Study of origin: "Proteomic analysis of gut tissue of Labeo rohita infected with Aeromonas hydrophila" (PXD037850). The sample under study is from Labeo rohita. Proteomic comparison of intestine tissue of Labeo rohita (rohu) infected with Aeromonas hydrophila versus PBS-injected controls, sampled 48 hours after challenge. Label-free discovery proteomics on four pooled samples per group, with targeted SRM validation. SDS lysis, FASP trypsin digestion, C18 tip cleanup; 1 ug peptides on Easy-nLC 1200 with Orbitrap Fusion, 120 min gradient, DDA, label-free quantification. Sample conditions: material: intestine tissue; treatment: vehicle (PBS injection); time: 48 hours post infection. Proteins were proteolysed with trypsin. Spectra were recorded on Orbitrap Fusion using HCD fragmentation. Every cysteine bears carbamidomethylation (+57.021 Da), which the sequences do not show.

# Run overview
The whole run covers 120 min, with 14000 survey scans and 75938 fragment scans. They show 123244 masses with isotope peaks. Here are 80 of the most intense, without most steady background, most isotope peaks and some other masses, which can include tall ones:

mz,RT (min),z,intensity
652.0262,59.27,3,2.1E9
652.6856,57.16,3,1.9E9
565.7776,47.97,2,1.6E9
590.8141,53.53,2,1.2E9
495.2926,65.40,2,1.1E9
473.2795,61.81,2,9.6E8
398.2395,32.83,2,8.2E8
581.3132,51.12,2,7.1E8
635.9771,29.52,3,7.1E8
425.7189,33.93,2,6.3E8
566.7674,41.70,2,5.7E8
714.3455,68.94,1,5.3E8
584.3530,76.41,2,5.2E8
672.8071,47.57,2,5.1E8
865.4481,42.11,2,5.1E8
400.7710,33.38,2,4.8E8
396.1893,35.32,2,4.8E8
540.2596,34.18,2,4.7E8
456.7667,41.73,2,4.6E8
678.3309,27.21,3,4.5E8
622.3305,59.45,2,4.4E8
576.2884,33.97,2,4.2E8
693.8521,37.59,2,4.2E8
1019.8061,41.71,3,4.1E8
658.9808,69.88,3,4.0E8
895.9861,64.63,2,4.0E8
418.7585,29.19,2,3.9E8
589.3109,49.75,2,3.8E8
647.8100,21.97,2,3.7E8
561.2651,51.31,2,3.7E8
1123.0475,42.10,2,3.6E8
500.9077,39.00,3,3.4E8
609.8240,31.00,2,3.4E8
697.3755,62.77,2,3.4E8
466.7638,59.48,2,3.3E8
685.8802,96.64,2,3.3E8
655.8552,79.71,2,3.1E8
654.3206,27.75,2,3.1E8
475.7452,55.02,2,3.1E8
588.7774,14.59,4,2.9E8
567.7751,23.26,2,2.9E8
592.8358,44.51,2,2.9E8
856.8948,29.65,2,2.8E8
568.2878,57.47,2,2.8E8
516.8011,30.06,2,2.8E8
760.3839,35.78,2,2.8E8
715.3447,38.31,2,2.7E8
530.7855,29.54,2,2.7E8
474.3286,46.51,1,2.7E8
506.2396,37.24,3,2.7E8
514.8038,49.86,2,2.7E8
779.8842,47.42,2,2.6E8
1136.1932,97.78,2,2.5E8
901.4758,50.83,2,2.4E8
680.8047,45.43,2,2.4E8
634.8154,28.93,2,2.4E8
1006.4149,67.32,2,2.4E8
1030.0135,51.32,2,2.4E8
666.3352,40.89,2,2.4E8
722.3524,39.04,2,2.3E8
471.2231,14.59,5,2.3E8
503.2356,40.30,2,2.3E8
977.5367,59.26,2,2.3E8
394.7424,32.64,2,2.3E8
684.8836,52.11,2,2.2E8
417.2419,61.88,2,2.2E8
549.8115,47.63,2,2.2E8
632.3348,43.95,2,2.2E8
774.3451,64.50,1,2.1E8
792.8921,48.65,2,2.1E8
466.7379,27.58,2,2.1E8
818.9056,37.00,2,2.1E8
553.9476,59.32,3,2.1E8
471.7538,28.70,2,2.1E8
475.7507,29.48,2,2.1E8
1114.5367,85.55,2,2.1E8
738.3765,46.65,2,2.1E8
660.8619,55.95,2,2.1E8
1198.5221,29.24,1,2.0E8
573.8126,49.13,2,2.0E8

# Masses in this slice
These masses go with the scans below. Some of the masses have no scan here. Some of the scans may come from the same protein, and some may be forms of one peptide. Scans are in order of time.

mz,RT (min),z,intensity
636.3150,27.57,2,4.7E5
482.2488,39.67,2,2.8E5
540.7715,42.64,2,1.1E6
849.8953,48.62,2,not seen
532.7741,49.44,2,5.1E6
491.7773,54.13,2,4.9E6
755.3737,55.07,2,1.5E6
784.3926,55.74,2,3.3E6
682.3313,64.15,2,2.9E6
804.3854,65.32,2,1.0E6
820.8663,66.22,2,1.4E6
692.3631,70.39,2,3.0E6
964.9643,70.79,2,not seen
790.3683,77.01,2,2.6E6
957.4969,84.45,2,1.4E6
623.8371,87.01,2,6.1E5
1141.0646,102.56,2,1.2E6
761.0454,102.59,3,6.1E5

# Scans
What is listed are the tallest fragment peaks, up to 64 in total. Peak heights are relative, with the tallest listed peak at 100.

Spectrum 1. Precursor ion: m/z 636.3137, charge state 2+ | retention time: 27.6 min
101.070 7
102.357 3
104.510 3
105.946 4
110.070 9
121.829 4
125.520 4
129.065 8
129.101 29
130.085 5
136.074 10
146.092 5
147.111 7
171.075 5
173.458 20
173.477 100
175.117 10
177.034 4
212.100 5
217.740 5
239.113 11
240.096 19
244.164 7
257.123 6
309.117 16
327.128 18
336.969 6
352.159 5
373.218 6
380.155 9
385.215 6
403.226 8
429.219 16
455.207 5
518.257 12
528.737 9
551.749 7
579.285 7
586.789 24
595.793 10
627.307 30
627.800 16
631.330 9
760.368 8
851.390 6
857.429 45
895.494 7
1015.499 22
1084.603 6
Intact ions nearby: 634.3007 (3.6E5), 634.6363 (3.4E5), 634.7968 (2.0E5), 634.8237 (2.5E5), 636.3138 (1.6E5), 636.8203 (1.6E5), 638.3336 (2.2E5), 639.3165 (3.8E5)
Peaks accounted for: {"147.111": "y1 +K", "403.226": "y3 +QQ", "518.257": "y4 +D", "631.330": "y5 +L", "857.429": "y7 +PE", "429.219": "y7 2+", "1015.499": "y9 +SA", "257.123": "b2 +QQ", "129.101": "y1-H2O", "130.085": "y1-NH3", "385.215": "y3-H2O", "239.113": "b2-H2O", "240.096": "b2-NH3", "327.128": "b3-NH3", "851.390": "b8-H2O", "101.070": "a1", "627.307": "parent-H2O 2+", "627.800": "parent-NH3 2+", "455.207": "int(PELD)"}
Leading candidate: QQSAPELDQQK
Conf.: 0.99
Could also be: none close
From: TOM1-like protein 2 (H4Q32_016641, A0ABQ8M6N2)

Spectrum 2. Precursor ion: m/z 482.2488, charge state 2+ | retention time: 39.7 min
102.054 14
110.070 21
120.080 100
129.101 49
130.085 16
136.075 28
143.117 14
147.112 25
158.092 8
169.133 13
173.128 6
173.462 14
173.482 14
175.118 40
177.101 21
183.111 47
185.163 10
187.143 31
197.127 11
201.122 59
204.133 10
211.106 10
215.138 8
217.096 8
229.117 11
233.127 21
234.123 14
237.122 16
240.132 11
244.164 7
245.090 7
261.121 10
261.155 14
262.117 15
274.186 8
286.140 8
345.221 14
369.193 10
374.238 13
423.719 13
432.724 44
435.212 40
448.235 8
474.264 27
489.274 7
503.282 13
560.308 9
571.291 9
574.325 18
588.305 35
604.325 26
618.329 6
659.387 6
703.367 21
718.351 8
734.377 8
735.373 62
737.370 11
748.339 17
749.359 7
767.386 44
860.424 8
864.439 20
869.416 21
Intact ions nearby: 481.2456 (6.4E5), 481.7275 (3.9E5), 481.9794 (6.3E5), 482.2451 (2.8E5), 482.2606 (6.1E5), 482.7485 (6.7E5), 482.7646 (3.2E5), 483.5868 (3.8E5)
Peaks accounted for: {"175.118": "y1 +R", "274.186": "y2 +V", "345.221": "y3 +A", "474.264": "y4 +E", "588.305": "y5 +N", "735.373": "y6 +F", "229.117": "b2 +EV", "158.092": "y1-NH3", "286.140": "y5-NH3 2+", "718.351": "y6-NH3", "211.106": "b2-H2O", "102.054": "a1", "201.122": "a2", "120.080": "Imm-F"}
Leading candidate: EVFNEAVR
Conf.: 0.99
Could also be: none close
From: Rho-related GTP-binding protein RhoG (H4Q32_002829, A0ABQ8MQS3)

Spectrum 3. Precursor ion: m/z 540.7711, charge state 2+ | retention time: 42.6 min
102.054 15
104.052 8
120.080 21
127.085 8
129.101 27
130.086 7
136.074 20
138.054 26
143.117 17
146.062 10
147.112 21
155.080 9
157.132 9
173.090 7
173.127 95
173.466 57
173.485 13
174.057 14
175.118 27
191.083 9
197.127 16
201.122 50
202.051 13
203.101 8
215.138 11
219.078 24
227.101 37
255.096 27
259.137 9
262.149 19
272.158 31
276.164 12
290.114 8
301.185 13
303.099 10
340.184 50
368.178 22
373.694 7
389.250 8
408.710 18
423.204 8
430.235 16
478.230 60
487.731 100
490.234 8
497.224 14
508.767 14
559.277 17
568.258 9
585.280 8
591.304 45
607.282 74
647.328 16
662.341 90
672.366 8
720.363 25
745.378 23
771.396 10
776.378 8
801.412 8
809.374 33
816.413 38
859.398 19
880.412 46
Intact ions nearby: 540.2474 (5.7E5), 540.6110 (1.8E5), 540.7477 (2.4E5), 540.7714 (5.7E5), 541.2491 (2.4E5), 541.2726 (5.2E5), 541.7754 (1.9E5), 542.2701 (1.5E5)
Peaks accounted for: {"175.118": "y1 +R", "262.149": "y2 +S", "591.304": "y5 +LSE", "662.341": "y6 +A", "809.374": "y7 +M[+15.9949]", "880.412": "y8 +A", "201.122": "b2 +SL", "272.158": "b3 +A", "490.234": "b5 +M[+15.9949]A", "745.378": "y7-CH4SO", "816.413": "y8-CH4SO", "173.127": "a2", "508.767": "parent-CH4SO 2+", "290.114": "int(AM[+15.9949]A)", "102.054": "Imm-E", "104.052": "Imm-M"}
Leading candidate: SLAM[+15.9949]ALSESR
Conf.: 0.99
Could also be: none close
From: Carboxylic ester hydrolase (ROHU_029359, A0A498LPA0)

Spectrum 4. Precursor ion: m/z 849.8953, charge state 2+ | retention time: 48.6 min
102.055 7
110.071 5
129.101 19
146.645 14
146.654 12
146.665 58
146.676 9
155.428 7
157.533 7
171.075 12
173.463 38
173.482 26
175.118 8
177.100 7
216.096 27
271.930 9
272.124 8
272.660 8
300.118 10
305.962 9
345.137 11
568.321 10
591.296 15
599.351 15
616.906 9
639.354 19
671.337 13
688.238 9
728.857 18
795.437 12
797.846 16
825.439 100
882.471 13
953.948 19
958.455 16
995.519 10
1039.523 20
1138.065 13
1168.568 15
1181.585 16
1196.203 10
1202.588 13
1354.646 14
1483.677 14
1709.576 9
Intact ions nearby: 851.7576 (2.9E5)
Peaks accounted for: {"175.118": "y1 +R", "599.351": "y5", "825.439": "y7 +PE", "1039.523": "y9 +DV", "1168.568": "y10 +E", "1354.646": "y12 +GE", "1483.677": "y13 +E", "216.096": "b2 +SQ", "345.137": "b3 +E", "102.055": "Imm-E"}
Leading candidate: SQEGEEDVPEPVVER
Conf.: 0.99
Could also be: none close
From: WD repeat-containing protein 3 (ROHU_019613, A0A498N1L7)

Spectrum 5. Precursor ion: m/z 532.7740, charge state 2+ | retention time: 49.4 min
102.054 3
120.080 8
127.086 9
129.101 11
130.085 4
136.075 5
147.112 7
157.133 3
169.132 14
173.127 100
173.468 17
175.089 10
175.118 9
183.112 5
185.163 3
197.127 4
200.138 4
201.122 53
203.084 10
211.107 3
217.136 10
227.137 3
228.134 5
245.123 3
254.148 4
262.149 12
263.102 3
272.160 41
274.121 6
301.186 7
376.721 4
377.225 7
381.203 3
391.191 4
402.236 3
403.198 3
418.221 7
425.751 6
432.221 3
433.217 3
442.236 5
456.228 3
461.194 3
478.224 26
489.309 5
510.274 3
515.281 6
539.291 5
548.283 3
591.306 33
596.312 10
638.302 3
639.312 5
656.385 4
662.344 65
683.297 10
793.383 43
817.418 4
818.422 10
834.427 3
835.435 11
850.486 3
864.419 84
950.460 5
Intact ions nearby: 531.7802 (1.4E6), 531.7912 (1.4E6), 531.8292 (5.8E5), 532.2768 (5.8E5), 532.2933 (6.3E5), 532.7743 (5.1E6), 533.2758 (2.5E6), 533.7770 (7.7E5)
Relative to scan 3, the neutral mass is about 15.99 Da lighter. The peaks in common include that scan's b2, b3, y1, y2, y5 and y6. Shifted by that mass: that scan's y7 to 793.383, y8 to 864.419.
Peaks accounted for: {"175.118": "y1 +R", "262.149": "y2 +S", "391.191": "y3 +E", "478.224": "y4 +S", "591.306": "y5 +L", "662.344": "y6 +A", "793.383": "y7 +M", "864.419": "y8 +A", "201.122": "b2 +SL", "272.160": "b3 +A", "403.198": "b4 +M", "245.123": "y2-NH3", "461.194": "y4-NH3", "183.112": "b2-H2O", "254.148": "b3-H2O", "456.228": "b5-H2O", "173.127": "a2", "175.089": "int(AM-CO)", "203.084": "int(AM)", "274.121": "int(AMA)", "102.054": "Imm-E"}
Leading candidate: SLAMALSESR
Conf.: 0.99
Could also be: none close
From: Carboxylic ester hydrolase (ROHU_029359, A0A498LPA0)

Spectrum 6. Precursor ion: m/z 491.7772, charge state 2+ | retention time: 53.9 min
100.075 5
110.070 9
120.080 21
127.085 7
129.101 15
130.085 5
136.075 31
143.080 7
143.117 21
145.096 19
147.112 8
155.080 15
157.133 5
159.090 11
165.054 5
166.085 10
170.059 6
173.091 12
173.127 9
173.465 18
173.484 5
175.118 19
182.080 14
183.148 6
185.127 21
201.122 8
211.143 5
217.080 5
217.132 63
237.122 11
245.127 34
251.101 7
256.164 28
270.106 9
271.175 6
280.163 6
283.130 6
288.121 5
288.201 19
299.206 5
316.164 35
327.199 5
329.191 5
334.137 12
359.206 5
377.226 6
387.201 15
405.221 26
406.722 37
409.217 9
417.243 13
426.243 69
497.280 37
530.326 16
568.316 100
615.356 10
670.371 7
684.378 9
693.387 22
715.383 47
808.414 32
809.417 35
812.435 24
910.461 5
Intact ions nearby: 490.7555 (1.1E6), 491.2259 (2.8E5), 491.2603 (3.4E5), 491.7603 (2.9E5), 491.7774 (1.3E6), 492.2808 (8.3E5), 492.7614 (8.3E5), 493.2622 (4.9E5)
Peaks accounted for: {"175.118": "y1 +R", "329.191": "y3 +PG", "426.243": "y4 +P", "497.280": "y5 +A", "568.316": "y6 +A", "715.383": "y7 +F", "812.435": "y8 +P", "406.722": "y8 2+", "409.217": "y4-NH3", "143.117": "a2", "316.164": "int(PFA)", "387.201": "int(PFAA)", "120.080": "Imm-F"}
Leading candidate: GIPFAAPPGR
Conf.: 0.99
Could also be: none close
From: Carboxylic ester hydrolase (ROHU_029359, A0A498LPA0)
Apparently also in the isolation window: ATDYLELR, charge 2, m/z 490.76; its peaks: b2 173.091, y2 288.201, y3 417.243, y4 530.326, y5 693.387, y6 808.414

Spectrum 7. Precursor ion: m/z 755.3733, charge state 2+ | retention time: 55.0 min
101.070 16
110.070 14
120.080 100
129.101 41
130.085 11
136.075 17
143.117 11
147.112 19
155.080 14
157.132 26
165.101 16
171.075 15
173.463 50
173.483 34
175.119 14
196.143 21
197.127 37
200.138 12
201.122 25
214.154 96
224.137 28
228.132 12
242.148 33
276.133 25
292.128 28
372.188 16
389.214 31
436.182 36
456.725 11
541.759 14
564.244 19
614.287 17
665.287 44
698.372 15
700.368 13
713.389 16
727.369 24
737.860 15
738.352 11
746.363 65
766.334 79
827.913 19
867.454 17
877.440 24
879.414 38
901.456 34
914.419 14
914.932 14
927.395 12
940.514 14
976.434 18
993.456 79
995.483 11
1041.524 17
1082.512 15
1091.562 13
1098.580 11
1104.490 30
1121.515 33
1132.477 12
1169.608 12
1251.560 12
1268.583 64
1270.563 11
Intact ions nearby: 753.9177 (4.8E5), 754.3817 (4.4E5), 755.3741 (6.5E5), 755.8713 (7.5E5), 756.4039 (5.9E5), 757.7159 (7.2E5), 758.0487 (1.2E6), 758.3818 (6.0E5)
Peaks accounted for: {"147.112": "y1 +K", "436.182": "y3 +CE", "564.244": "y4 +Q", "665.287": "y5 +T", "766.334": "y6 +T", "879.414": "y7 +L", "993.456": "y8 +N", "1121.515": "y9 +Q", "1268.583": "y10 +F", "242.148": "b2 +QL", "389.214": "b3 +F", "129.101": "y1-H2O", "130.085": "y1-NH3", "976.434": "y8-NH3", "1104.490": "y9-NH3", "1251.560": "y10-NH3", "224.137": "b2-H2O", "372.188": "b3-NH3", "614.287": "b5-NH3", "727.369": "b6-NH3", "101.070": "a1", "214.154": "a2", "746.363": "parent-H2O 2+", "200.138": "int(NL-CO)", "228.132": "int(NL)", "276.133": "int(FQ)", "120.080": "Imm-F"}
Leading candidate: QLFQNLTTQCEK
Conf.: 0.99
Could also be: none close
From: NAD(P)H-hydrate epimerase (APOA1BP, A0A498M809)

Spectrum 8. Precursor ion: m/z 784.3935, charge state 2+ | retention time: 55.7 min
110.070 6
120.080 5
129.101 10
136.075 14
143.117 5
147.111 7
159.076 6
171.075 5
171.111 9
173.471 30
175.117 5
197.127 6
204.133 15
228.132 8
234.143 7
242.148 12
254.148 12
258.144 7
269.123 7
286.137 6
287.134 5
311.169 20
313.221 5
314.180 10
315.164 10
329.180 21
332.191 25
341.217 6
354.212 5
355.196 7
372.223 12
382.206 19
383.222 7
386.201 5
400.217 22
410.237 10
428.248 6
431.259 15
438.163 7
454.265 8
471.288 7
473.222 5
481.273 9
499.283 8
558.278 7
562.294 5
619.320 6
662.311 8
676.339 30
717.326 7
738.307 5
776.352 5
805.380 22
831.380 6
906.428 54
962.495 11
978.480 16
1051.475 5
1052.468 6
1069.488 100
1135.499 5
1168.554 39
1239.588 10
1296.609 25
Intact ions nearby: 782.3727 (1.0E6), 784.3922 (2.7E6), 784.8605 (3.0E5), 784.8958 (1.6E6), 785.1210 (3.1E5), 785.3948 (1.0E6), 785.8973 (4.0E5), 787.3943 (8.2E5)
Peaks accounted for: {"147.111": "y1 +K", "204.133": "y2 +G", "332.191": "y3 +Q", "431.259": "y4 +V", "562.294": "y5 +M", "619.320": "y6 +G", "676.339": "y7 +G", "805.380": "y8 +E", "906.428": "y9 +T", "1069.488": "y10 +Y", "1168.554": "y11 +V", "1239.588": "y12 +A", "1296.609": "y13 +G", "159.076": "b2 +AS", "329.180": "b4 +LG", "400.217": "b5 +A", "499.283": "b6 +V", "129.101": "y1-H2O", "314.180": "y3-H2O", "315.164": "y3-NH3", "1051.475": "y10-H2O", "1052.468": "y10-NH3", "254.148": "b3-H2O", "311.169": "b4-H2O", "382.206": "b5-H2O", "481.273": "b6-H2O", "372.223": "a5", "471.288": "a6", "143.117": "int(LG-CO)", "171.111": "int(LG)", "228.132": "int(VQ)", "242.148": "int(LGA)", "258.144": "int(SLG)", "341.217": "int(LGAV)", "136.075": "Imm-Y"}
Leading candidate: ASLGAVYTEGGMVQGK
Conf.: 0.99
Could also be: none close
From: Carboxylic ester hydrolase (ROHU_029359, A0A498LPA0)

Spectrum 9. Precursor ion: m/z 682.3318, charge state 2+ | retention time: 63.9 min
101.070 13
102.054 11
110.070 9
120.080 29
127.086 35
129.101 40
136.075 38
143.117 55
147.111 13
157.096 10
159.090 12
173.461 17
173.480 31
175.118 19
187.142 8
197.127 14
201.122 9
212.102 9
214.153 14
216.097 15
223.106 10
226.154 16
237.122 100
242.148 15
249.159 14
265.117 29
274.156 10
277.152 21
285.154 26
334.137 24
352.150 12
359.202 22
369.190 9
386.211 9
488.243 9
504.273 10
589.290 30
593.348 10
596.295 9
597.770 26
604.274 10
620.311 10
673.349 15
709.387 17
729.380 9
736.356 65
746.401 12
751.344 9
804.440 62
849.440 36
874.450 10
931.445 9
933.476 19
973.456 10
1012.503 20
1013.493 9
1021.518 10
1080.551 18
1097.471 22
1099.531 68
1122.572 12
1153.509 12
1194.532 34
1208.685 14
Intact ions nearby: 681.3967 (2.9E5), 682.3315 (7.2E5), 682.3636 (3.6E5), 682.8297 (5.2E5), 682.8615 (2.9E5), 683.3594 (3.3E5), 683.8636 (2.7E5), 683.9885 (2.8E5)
Peaks accounted for: {"175.118": "y1 +R", "359.202": "y3 +PS", "488.243": "y4 +E", "589.290": "y5 +T", "736.356": "y6 +F", "849.440": "y7 +L", "1012.503": "y8 +Y", "1099.531": "y9 +S", "265.117": "b2 +TY", "352.150": "b3 +S", "334.137": "b3-H2O", "237.122": "a2", "102.054": "Imm-E", "120.080": "Imm-F", "136.075": "Imm-Y"}
Leading candidate: TYSYLFTEPSR
Conf.: 0.99
Could also be: none close
From: Carboxylic ester hydrolase (ROHU_029359, A0A498LPA0)
Apparently also in the isolation window: QLTFQEIAQSAK, charge 2, m/z 682.36; its peaks: y1 147.111, b2 242.148, y5 504.273, y7 746.401, y9 1021.518, y10 1122.572

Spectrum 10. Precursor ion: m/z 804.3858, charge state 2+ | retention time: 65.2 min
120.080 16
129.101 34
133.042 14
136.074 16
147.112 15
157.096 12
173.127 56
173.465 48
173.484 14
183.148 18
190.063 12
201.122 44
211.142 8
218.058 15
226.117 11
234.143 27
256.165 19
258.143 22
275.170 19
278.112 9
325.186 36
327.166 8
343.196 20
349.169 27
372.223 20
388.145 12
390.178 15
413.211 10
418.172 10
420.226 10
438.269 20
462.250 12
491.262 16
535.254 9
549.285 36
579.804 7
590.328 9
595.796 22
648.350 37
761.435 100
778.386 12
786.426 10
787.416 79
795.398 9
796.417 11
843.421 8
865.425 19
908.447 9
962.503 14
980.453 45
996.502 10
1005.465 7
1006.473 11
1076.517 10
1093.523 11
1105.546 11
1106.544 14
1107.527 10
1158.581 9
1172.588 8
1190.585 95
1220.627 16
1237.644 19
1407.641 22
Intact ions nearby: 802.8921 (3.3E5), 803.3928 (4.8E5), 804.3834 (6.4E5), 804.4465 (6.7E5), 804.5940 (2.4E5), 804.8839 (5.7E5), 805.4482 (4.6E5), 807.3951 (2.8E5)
Peaks accounted for: {"147.112": "y1 +K", "420.226": "y3 +CL", "491.262": "y4 +A", "590.328": "y5 +V", "778.386": "y7 +GM", "865.425": "y8 +S", "980.453": "y9 +D", "1093.523": "y10 +I", "1190.585": "y11 +P", "595.796": "y11 2+", "1407.641": "y13 +GC", "201.122": "b2 +TV", "258.143": "b3 +G", "418.172": "b4 +C", "129.101": "y1-H2O", "1076.517": "y10-NH3", "1172.588": "y11-H2O", "173.127": "a2", "390.178": "a4", "133.042": "Imm-C(cam)"}
Leading candidate: TVGCPIDSGMVACLK
Conf.: 0.99
Could also be: none close
From: Carboxylic ester hydrolase (ROHU_029359, A0A498LPA0)

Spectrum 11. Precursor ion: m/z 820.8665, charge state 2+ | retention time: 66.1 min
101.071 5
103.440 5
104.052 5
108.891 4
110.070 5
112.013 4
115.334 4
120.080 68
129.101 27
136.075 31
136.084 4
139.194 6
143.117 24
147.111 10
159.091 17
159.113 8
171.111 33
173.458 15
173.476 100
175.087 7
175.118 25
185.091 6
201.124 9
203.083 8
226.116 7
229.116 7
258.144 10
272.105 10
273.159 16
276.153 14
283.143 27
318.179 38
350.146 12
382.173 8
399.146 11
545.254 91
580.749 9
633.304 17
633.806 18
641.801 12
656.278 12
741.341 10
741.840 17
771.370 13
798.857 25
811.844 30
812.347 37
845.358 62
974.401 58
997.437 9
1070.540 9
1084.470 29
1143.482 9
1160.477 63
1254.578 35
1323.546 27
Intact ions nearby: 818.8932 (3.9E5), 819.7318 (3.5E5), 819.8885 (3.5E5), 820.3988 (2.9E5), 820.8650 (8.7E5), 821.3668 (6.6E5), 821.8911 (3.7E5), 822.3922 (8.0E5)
Peaks accounted for: {"147.111": "y1 +K", "276.153": "y2 +E", "545.254": "y5 +PGD", "845.358": "y8 +GNE", "974.401": "y9 +E", "1160.477": "y10 +W", "580.749": "y10 2+", "1323.546": "y11 +Y", "171.111": "b2 +VA", "318.179": "b3 +F", "129.101": "y1-H2O", "258.144": "y2-H2O", "656.278": "y6-H2O", "143.117": "a2", "812.347": "parent-NH3 2+", "350.146": "int(YW)", "382.173": "int(AFY)", "399.146": "int(EPGD)", "120.080": "Imm-F", "136.075": "Imm-Y", "159.091": "Imm-W"}
Leading candidate: VAFYWEGNEPGDEK
Conf.: 0.99
Could also be: none close
From: Acetyl-coenzyme A synthetase (ROHU_030178, A0A498LU80)

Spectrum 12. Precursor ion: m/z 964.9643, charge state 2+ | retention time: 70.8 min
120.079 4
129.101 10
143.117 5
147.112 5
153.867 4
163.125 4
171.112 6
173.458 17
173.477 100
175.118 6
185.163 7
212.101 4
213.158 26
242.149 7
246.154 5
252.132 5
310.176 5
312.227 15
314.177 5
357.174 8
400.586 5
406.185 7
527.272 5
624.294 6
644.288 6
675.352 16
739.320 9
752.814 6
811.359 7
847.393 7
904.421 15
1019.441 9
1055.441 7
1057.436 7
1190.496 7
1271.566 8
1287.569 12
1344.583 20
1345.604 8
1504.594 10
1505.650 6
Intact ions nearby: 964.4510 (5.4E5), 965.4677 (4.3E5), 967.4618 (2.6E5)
Peaks accounted for: {"175.118": "y1 +R", "246.154": "y2 +A", "406.185": "y3 +C", "675.352": "y6 +GLV", "847.393": "y8 +GD", "904.421": "y9 +G", "1019.441": "y10 +N[+0.9840]", "1190.496": "y12 +GN", "1287.569": "y13 +P", "644.288": "y13 2+", "1344.583": "y14 +G", "1504.594": "y15 +C", "752.814": "y15 2+", "213.158": "b2 +VL", "312.227": "b3 +V", "185.163": "a2", "212.101": "int(GPG)"}
Leading candidate: VLVICGPGNN[+0.9840]GGDGLVCAR
Conf.: 0.90
Could also be: none close
From: NAD(P)H-hydrate epimerase (APOA1BP, A0A498M809)

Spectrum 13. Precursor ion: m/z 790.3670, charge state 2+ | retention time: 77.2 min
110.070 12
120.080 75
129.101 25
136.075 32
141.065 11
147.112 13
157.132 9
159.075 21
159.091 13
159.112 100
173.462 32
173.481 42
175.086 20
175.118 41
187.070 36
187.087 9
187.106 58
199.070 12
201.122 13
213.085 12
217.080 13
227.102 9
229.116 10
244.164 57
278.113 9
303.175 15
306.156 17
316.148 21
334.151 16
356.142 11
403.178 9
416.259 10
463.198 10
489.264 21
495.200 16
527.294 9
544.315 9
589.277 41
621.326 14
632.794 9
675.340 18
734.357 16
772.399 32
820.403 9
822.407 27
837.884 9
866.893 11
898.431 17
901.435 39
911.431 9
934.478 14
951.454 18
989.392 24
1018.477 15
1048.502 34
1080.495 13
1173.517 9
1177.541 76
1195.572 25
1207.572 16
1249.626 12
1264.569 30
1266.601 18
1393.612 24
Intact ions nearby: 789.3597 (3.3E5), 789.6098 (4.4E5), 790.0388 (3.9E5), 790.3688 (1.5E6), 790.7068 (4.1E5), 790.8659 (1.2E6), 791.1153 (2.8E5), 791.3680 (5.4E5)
Peaks accounted for: {"147.112": "y1 +K", "489.264": "y5", "675.340": "y6 +W", "822.407": "y7 +F", "951.454": "y8 +E", "1080.495": "y9 +E", "1177.541": "y10 +P", "589.277": "y10 2+", "1264.569": "y11 +S", "632.794": "y11 2+", "1393.612": "y12 +E", "187.106": "b2 +SV", "316.148": "b3 +E", "403.178": "b4 +S", "129.101": "y1-H2O", "201.122": "y2-NH3", "159.112": "a2", "199.070": "int(ES-H2O)", "217.080": "int(ES)", "227.102": "int(PE)", "229.116": "int(VE)", "306.156": "int(FW-CO)", "334.151": "int(FW)", "356.142": "int(PEE)", "463.198": "int(EFW)", "120.080": "Imm-F", "159.091": "Imm-W"}
Leading candidate: SVESPEEFWGDVAK
Conf.: 0.99
Could also be: none close
From: Acetyl-coenzyme A synthetase (ROHU_030178, A0A498LU80)

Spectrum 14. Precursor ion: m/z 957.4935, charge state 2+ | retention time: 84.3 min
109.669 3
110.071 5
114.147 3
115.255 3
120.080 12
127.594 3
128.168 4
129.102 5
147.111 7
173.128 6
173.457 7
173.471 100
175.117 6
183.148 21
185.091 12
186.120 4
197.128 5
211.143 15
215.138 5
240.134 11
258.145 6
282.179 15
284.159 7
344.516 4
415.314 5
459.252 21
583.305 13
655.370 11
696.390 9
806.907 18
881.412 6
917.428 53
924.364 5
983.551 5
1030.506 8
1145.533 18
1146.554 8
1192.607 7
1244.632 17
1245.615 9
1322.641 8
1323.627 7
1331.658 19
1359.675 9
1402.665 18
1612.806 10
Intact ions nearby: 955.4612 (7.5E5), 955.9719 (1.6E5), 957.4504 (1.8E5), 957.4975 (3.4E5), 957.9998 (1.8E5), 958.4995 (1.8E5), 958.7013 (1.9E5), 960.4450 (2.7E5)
Peaks accounted for: {"147.111": "y1 +K", "917.428": "y8", "1030.506": "y9 +I", "1145.533": "y10 +D", "1331.658": "y12 +SV", "1402.665": "y13 +A", "1612.806": "y15 +PI", "806.907": "y15 2+", "129.102": "y1-H2O", "258.145": "y2-H2O", "185.091": "b2-H2O", "284.159": "b3-H2O", "282.179": "int(PIA)", "583.305": "int(PIASVD)"}
Leading candidate: TTVPIASVDIPSGWDVEK
Conf.: 0.90
Could also be: none close
From: NAD(P)H-hydrate epimerase (APOA1BP, A0A498M809)

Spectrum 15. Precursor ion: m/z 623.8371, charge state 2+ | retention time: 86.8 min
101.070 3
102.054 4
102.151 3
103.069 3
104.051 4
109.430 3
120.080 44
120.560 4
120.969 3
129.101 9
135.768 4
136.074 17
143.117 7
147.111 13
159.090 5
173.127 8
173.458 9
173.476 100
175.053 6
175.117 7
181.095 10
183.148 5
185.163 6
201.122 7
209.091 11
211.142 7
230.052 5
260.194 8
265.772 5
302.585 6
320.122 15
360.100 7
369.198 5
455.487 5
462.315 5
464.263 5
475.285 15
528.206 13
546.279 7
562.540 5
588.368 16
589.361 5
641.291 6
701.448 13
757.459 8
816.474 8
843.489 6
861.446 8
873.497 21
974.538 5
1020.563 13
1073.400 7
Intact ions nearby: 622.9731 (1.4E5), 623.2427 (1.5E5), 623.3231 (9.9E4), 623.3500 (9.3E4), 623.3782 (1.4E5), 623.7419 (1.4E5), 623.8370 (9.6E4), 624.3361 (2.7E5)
Peaks accounted for: {"147.111": "y1 +K", "260.194": "y2 +L", "475.285": "y4 +SQ", "588.368": "y5 +L", "701.448": "y6 +I", "816.474": "y7 +D", "873.497": "y8 +G", "1020.563": "y9 +F", "129.101": "y1-H2O", "209.091": "b2-H2O", "528.206": "b5-H2O", "641.291": "b6-H2O", "102.054": "a1", "320.122": "int(FGD)", "101.070": "Imm-Q", "120.080": "Imm-F"}
Leading candidate: EPFGDILSQLK
Conf.: 0.99
Could also be: none close
From: NAD(P)H-hydrate epimerase (APOA1BP, A0A498M809)

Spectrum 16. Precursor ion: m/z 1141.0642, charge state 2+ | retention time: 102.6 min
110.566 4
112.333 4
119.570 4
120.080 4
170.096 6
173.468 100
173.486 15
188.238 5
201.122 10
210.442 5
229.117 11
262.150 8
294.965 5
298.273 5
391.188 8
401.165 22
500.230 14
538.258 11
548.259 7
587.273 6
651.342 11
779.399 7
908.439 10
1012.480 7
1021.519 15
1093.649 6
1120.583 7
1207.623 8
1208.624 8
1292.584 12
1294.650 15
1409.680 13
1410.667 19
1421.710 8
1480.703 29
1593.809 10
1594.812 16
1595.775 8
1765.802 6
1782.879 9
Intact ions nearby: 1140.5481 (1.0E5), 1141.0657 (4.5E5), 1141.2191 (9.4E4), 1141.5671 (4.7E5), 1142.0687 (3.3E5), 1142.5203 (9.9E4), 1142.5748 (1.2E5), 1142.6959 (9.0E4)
Peaks accounted for: {"262.150": "y2 +SR", "391.188": "y3 +E", "538.258": "y4 +F", "651.342": "y5 +L", "779.399": "y6 +Q", "908.439": "y7 +E", "1021.519": "y8 +I", "1120.583": "y9 +V", "1207.623": "y10 +S", "1294.650": "y11 +S", "1409.680": "y12 +D", "1480.703": "y13 +A", "1593.809": "y14 +L", "229.117": "b2 +DL", "401.165": "b4 +GD", "500.230": "b5 +V", "587.273": "b6 +S", "201.122": "a2", "120.080": "Imm-F", "1208.624": "y10 M+1", "1594.812": "y14 M+1"}
Leading candidate: DLGDVSTLADSSVIEQLFESR
Conf.: 0.99
Could also be: none close
From: Acetyl-coenzyme A synthetase (ROHU_030178, A0A498LU80)

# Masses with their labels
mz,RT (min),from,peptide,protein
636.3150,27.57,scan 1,QQSAPELDQQK,TOM1-like protein 2 (A0ABQ8M6N2)
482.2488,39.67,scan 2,EVFNEAVR,Rho-related GTP-binding protein RhoG (A0ABQ8MQS3)
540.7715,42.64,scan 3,SLAM[+15.9949]ALSESR,Carboxylic ester hydrolase (A0A498LPA0)
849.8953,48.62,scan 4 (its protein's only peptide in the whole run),SQEGEEDVPEPVVER,WD repeat-containing protein 3 (A0A498N1L7) (rests on one peptide)
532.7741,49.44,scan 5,SLAMALSESR,Carboxylic ester hydrolase (A0A498LPA0)
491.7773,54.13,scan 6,GIPFAAPPGR,Carboxylic ester hydrolase (A0A498LPA0)
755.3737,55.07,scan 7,QLFQNLTTQCEK,APOA1BP
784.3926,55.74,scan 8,ASLGAVYTEGGMVQGK,Carboxylic ester hydrolase (A0A498LPA0)
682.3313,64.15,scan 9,TYSYLFTEPSR,Carboxylic ester hydrolase (A0A498LPA0)
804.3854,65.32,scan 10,TVGCPIDSGMVACLK,Carboxylic ester hydrolase (A0A498LPA0)
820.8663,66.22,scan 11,VAFYWEGNEPGDEK,Acetyl-coenzyme A synthetase (A0A498LU80)
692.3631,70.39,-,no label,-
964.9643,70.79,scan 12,VLVICGPGNN[+0.9840]GGDGLVCAR,APOA1BP
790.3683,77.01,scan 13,SVESPEEFWGDVAK,Acetyl-coenzyme A synthetase (A0A498LU80)
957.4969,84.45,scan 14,TTVPIASVDIPSGWDVEK,APOA1BP
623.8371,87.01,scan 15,EPFGDILSQLK,APOA1BP
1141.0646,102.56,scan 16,DLGDVSTLADSSVIEQLFESR,Acetyl-coenzyme A synthetase (A0A498LU80)
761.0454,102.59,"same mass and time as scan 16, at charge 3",DLGDVSTLADSSVIEQLFESR,Acetyl-coenzyme A synthetase (A0A498LU80)

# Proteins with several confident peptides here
- Scans 3, 5, 6, 8, 9 and 10: 5 peptides of Carboxylic ester hydrolase (ROHU_029359, A0A498LPA0). These scans cover residues 23-38, 53-62, 263-277, 365-374 and 432-442 of its 554 residues.
- Scans 7, 12, 14 and 15: 4 peptides of NAD(P)H-hydrate epimerase (APOA1BP, A0A498M809). These scans cover residues 106-124, 144-155, 192-202 and 204-221 of its 282 residues.
- Scans 11, 13 and 16: 3 peptides of Acetyl-coenzyme A synthetase (ROHU_030178, A0A498LU80). These scans cover residues 166-179, 233-246 and 786-806 of its 811 residues.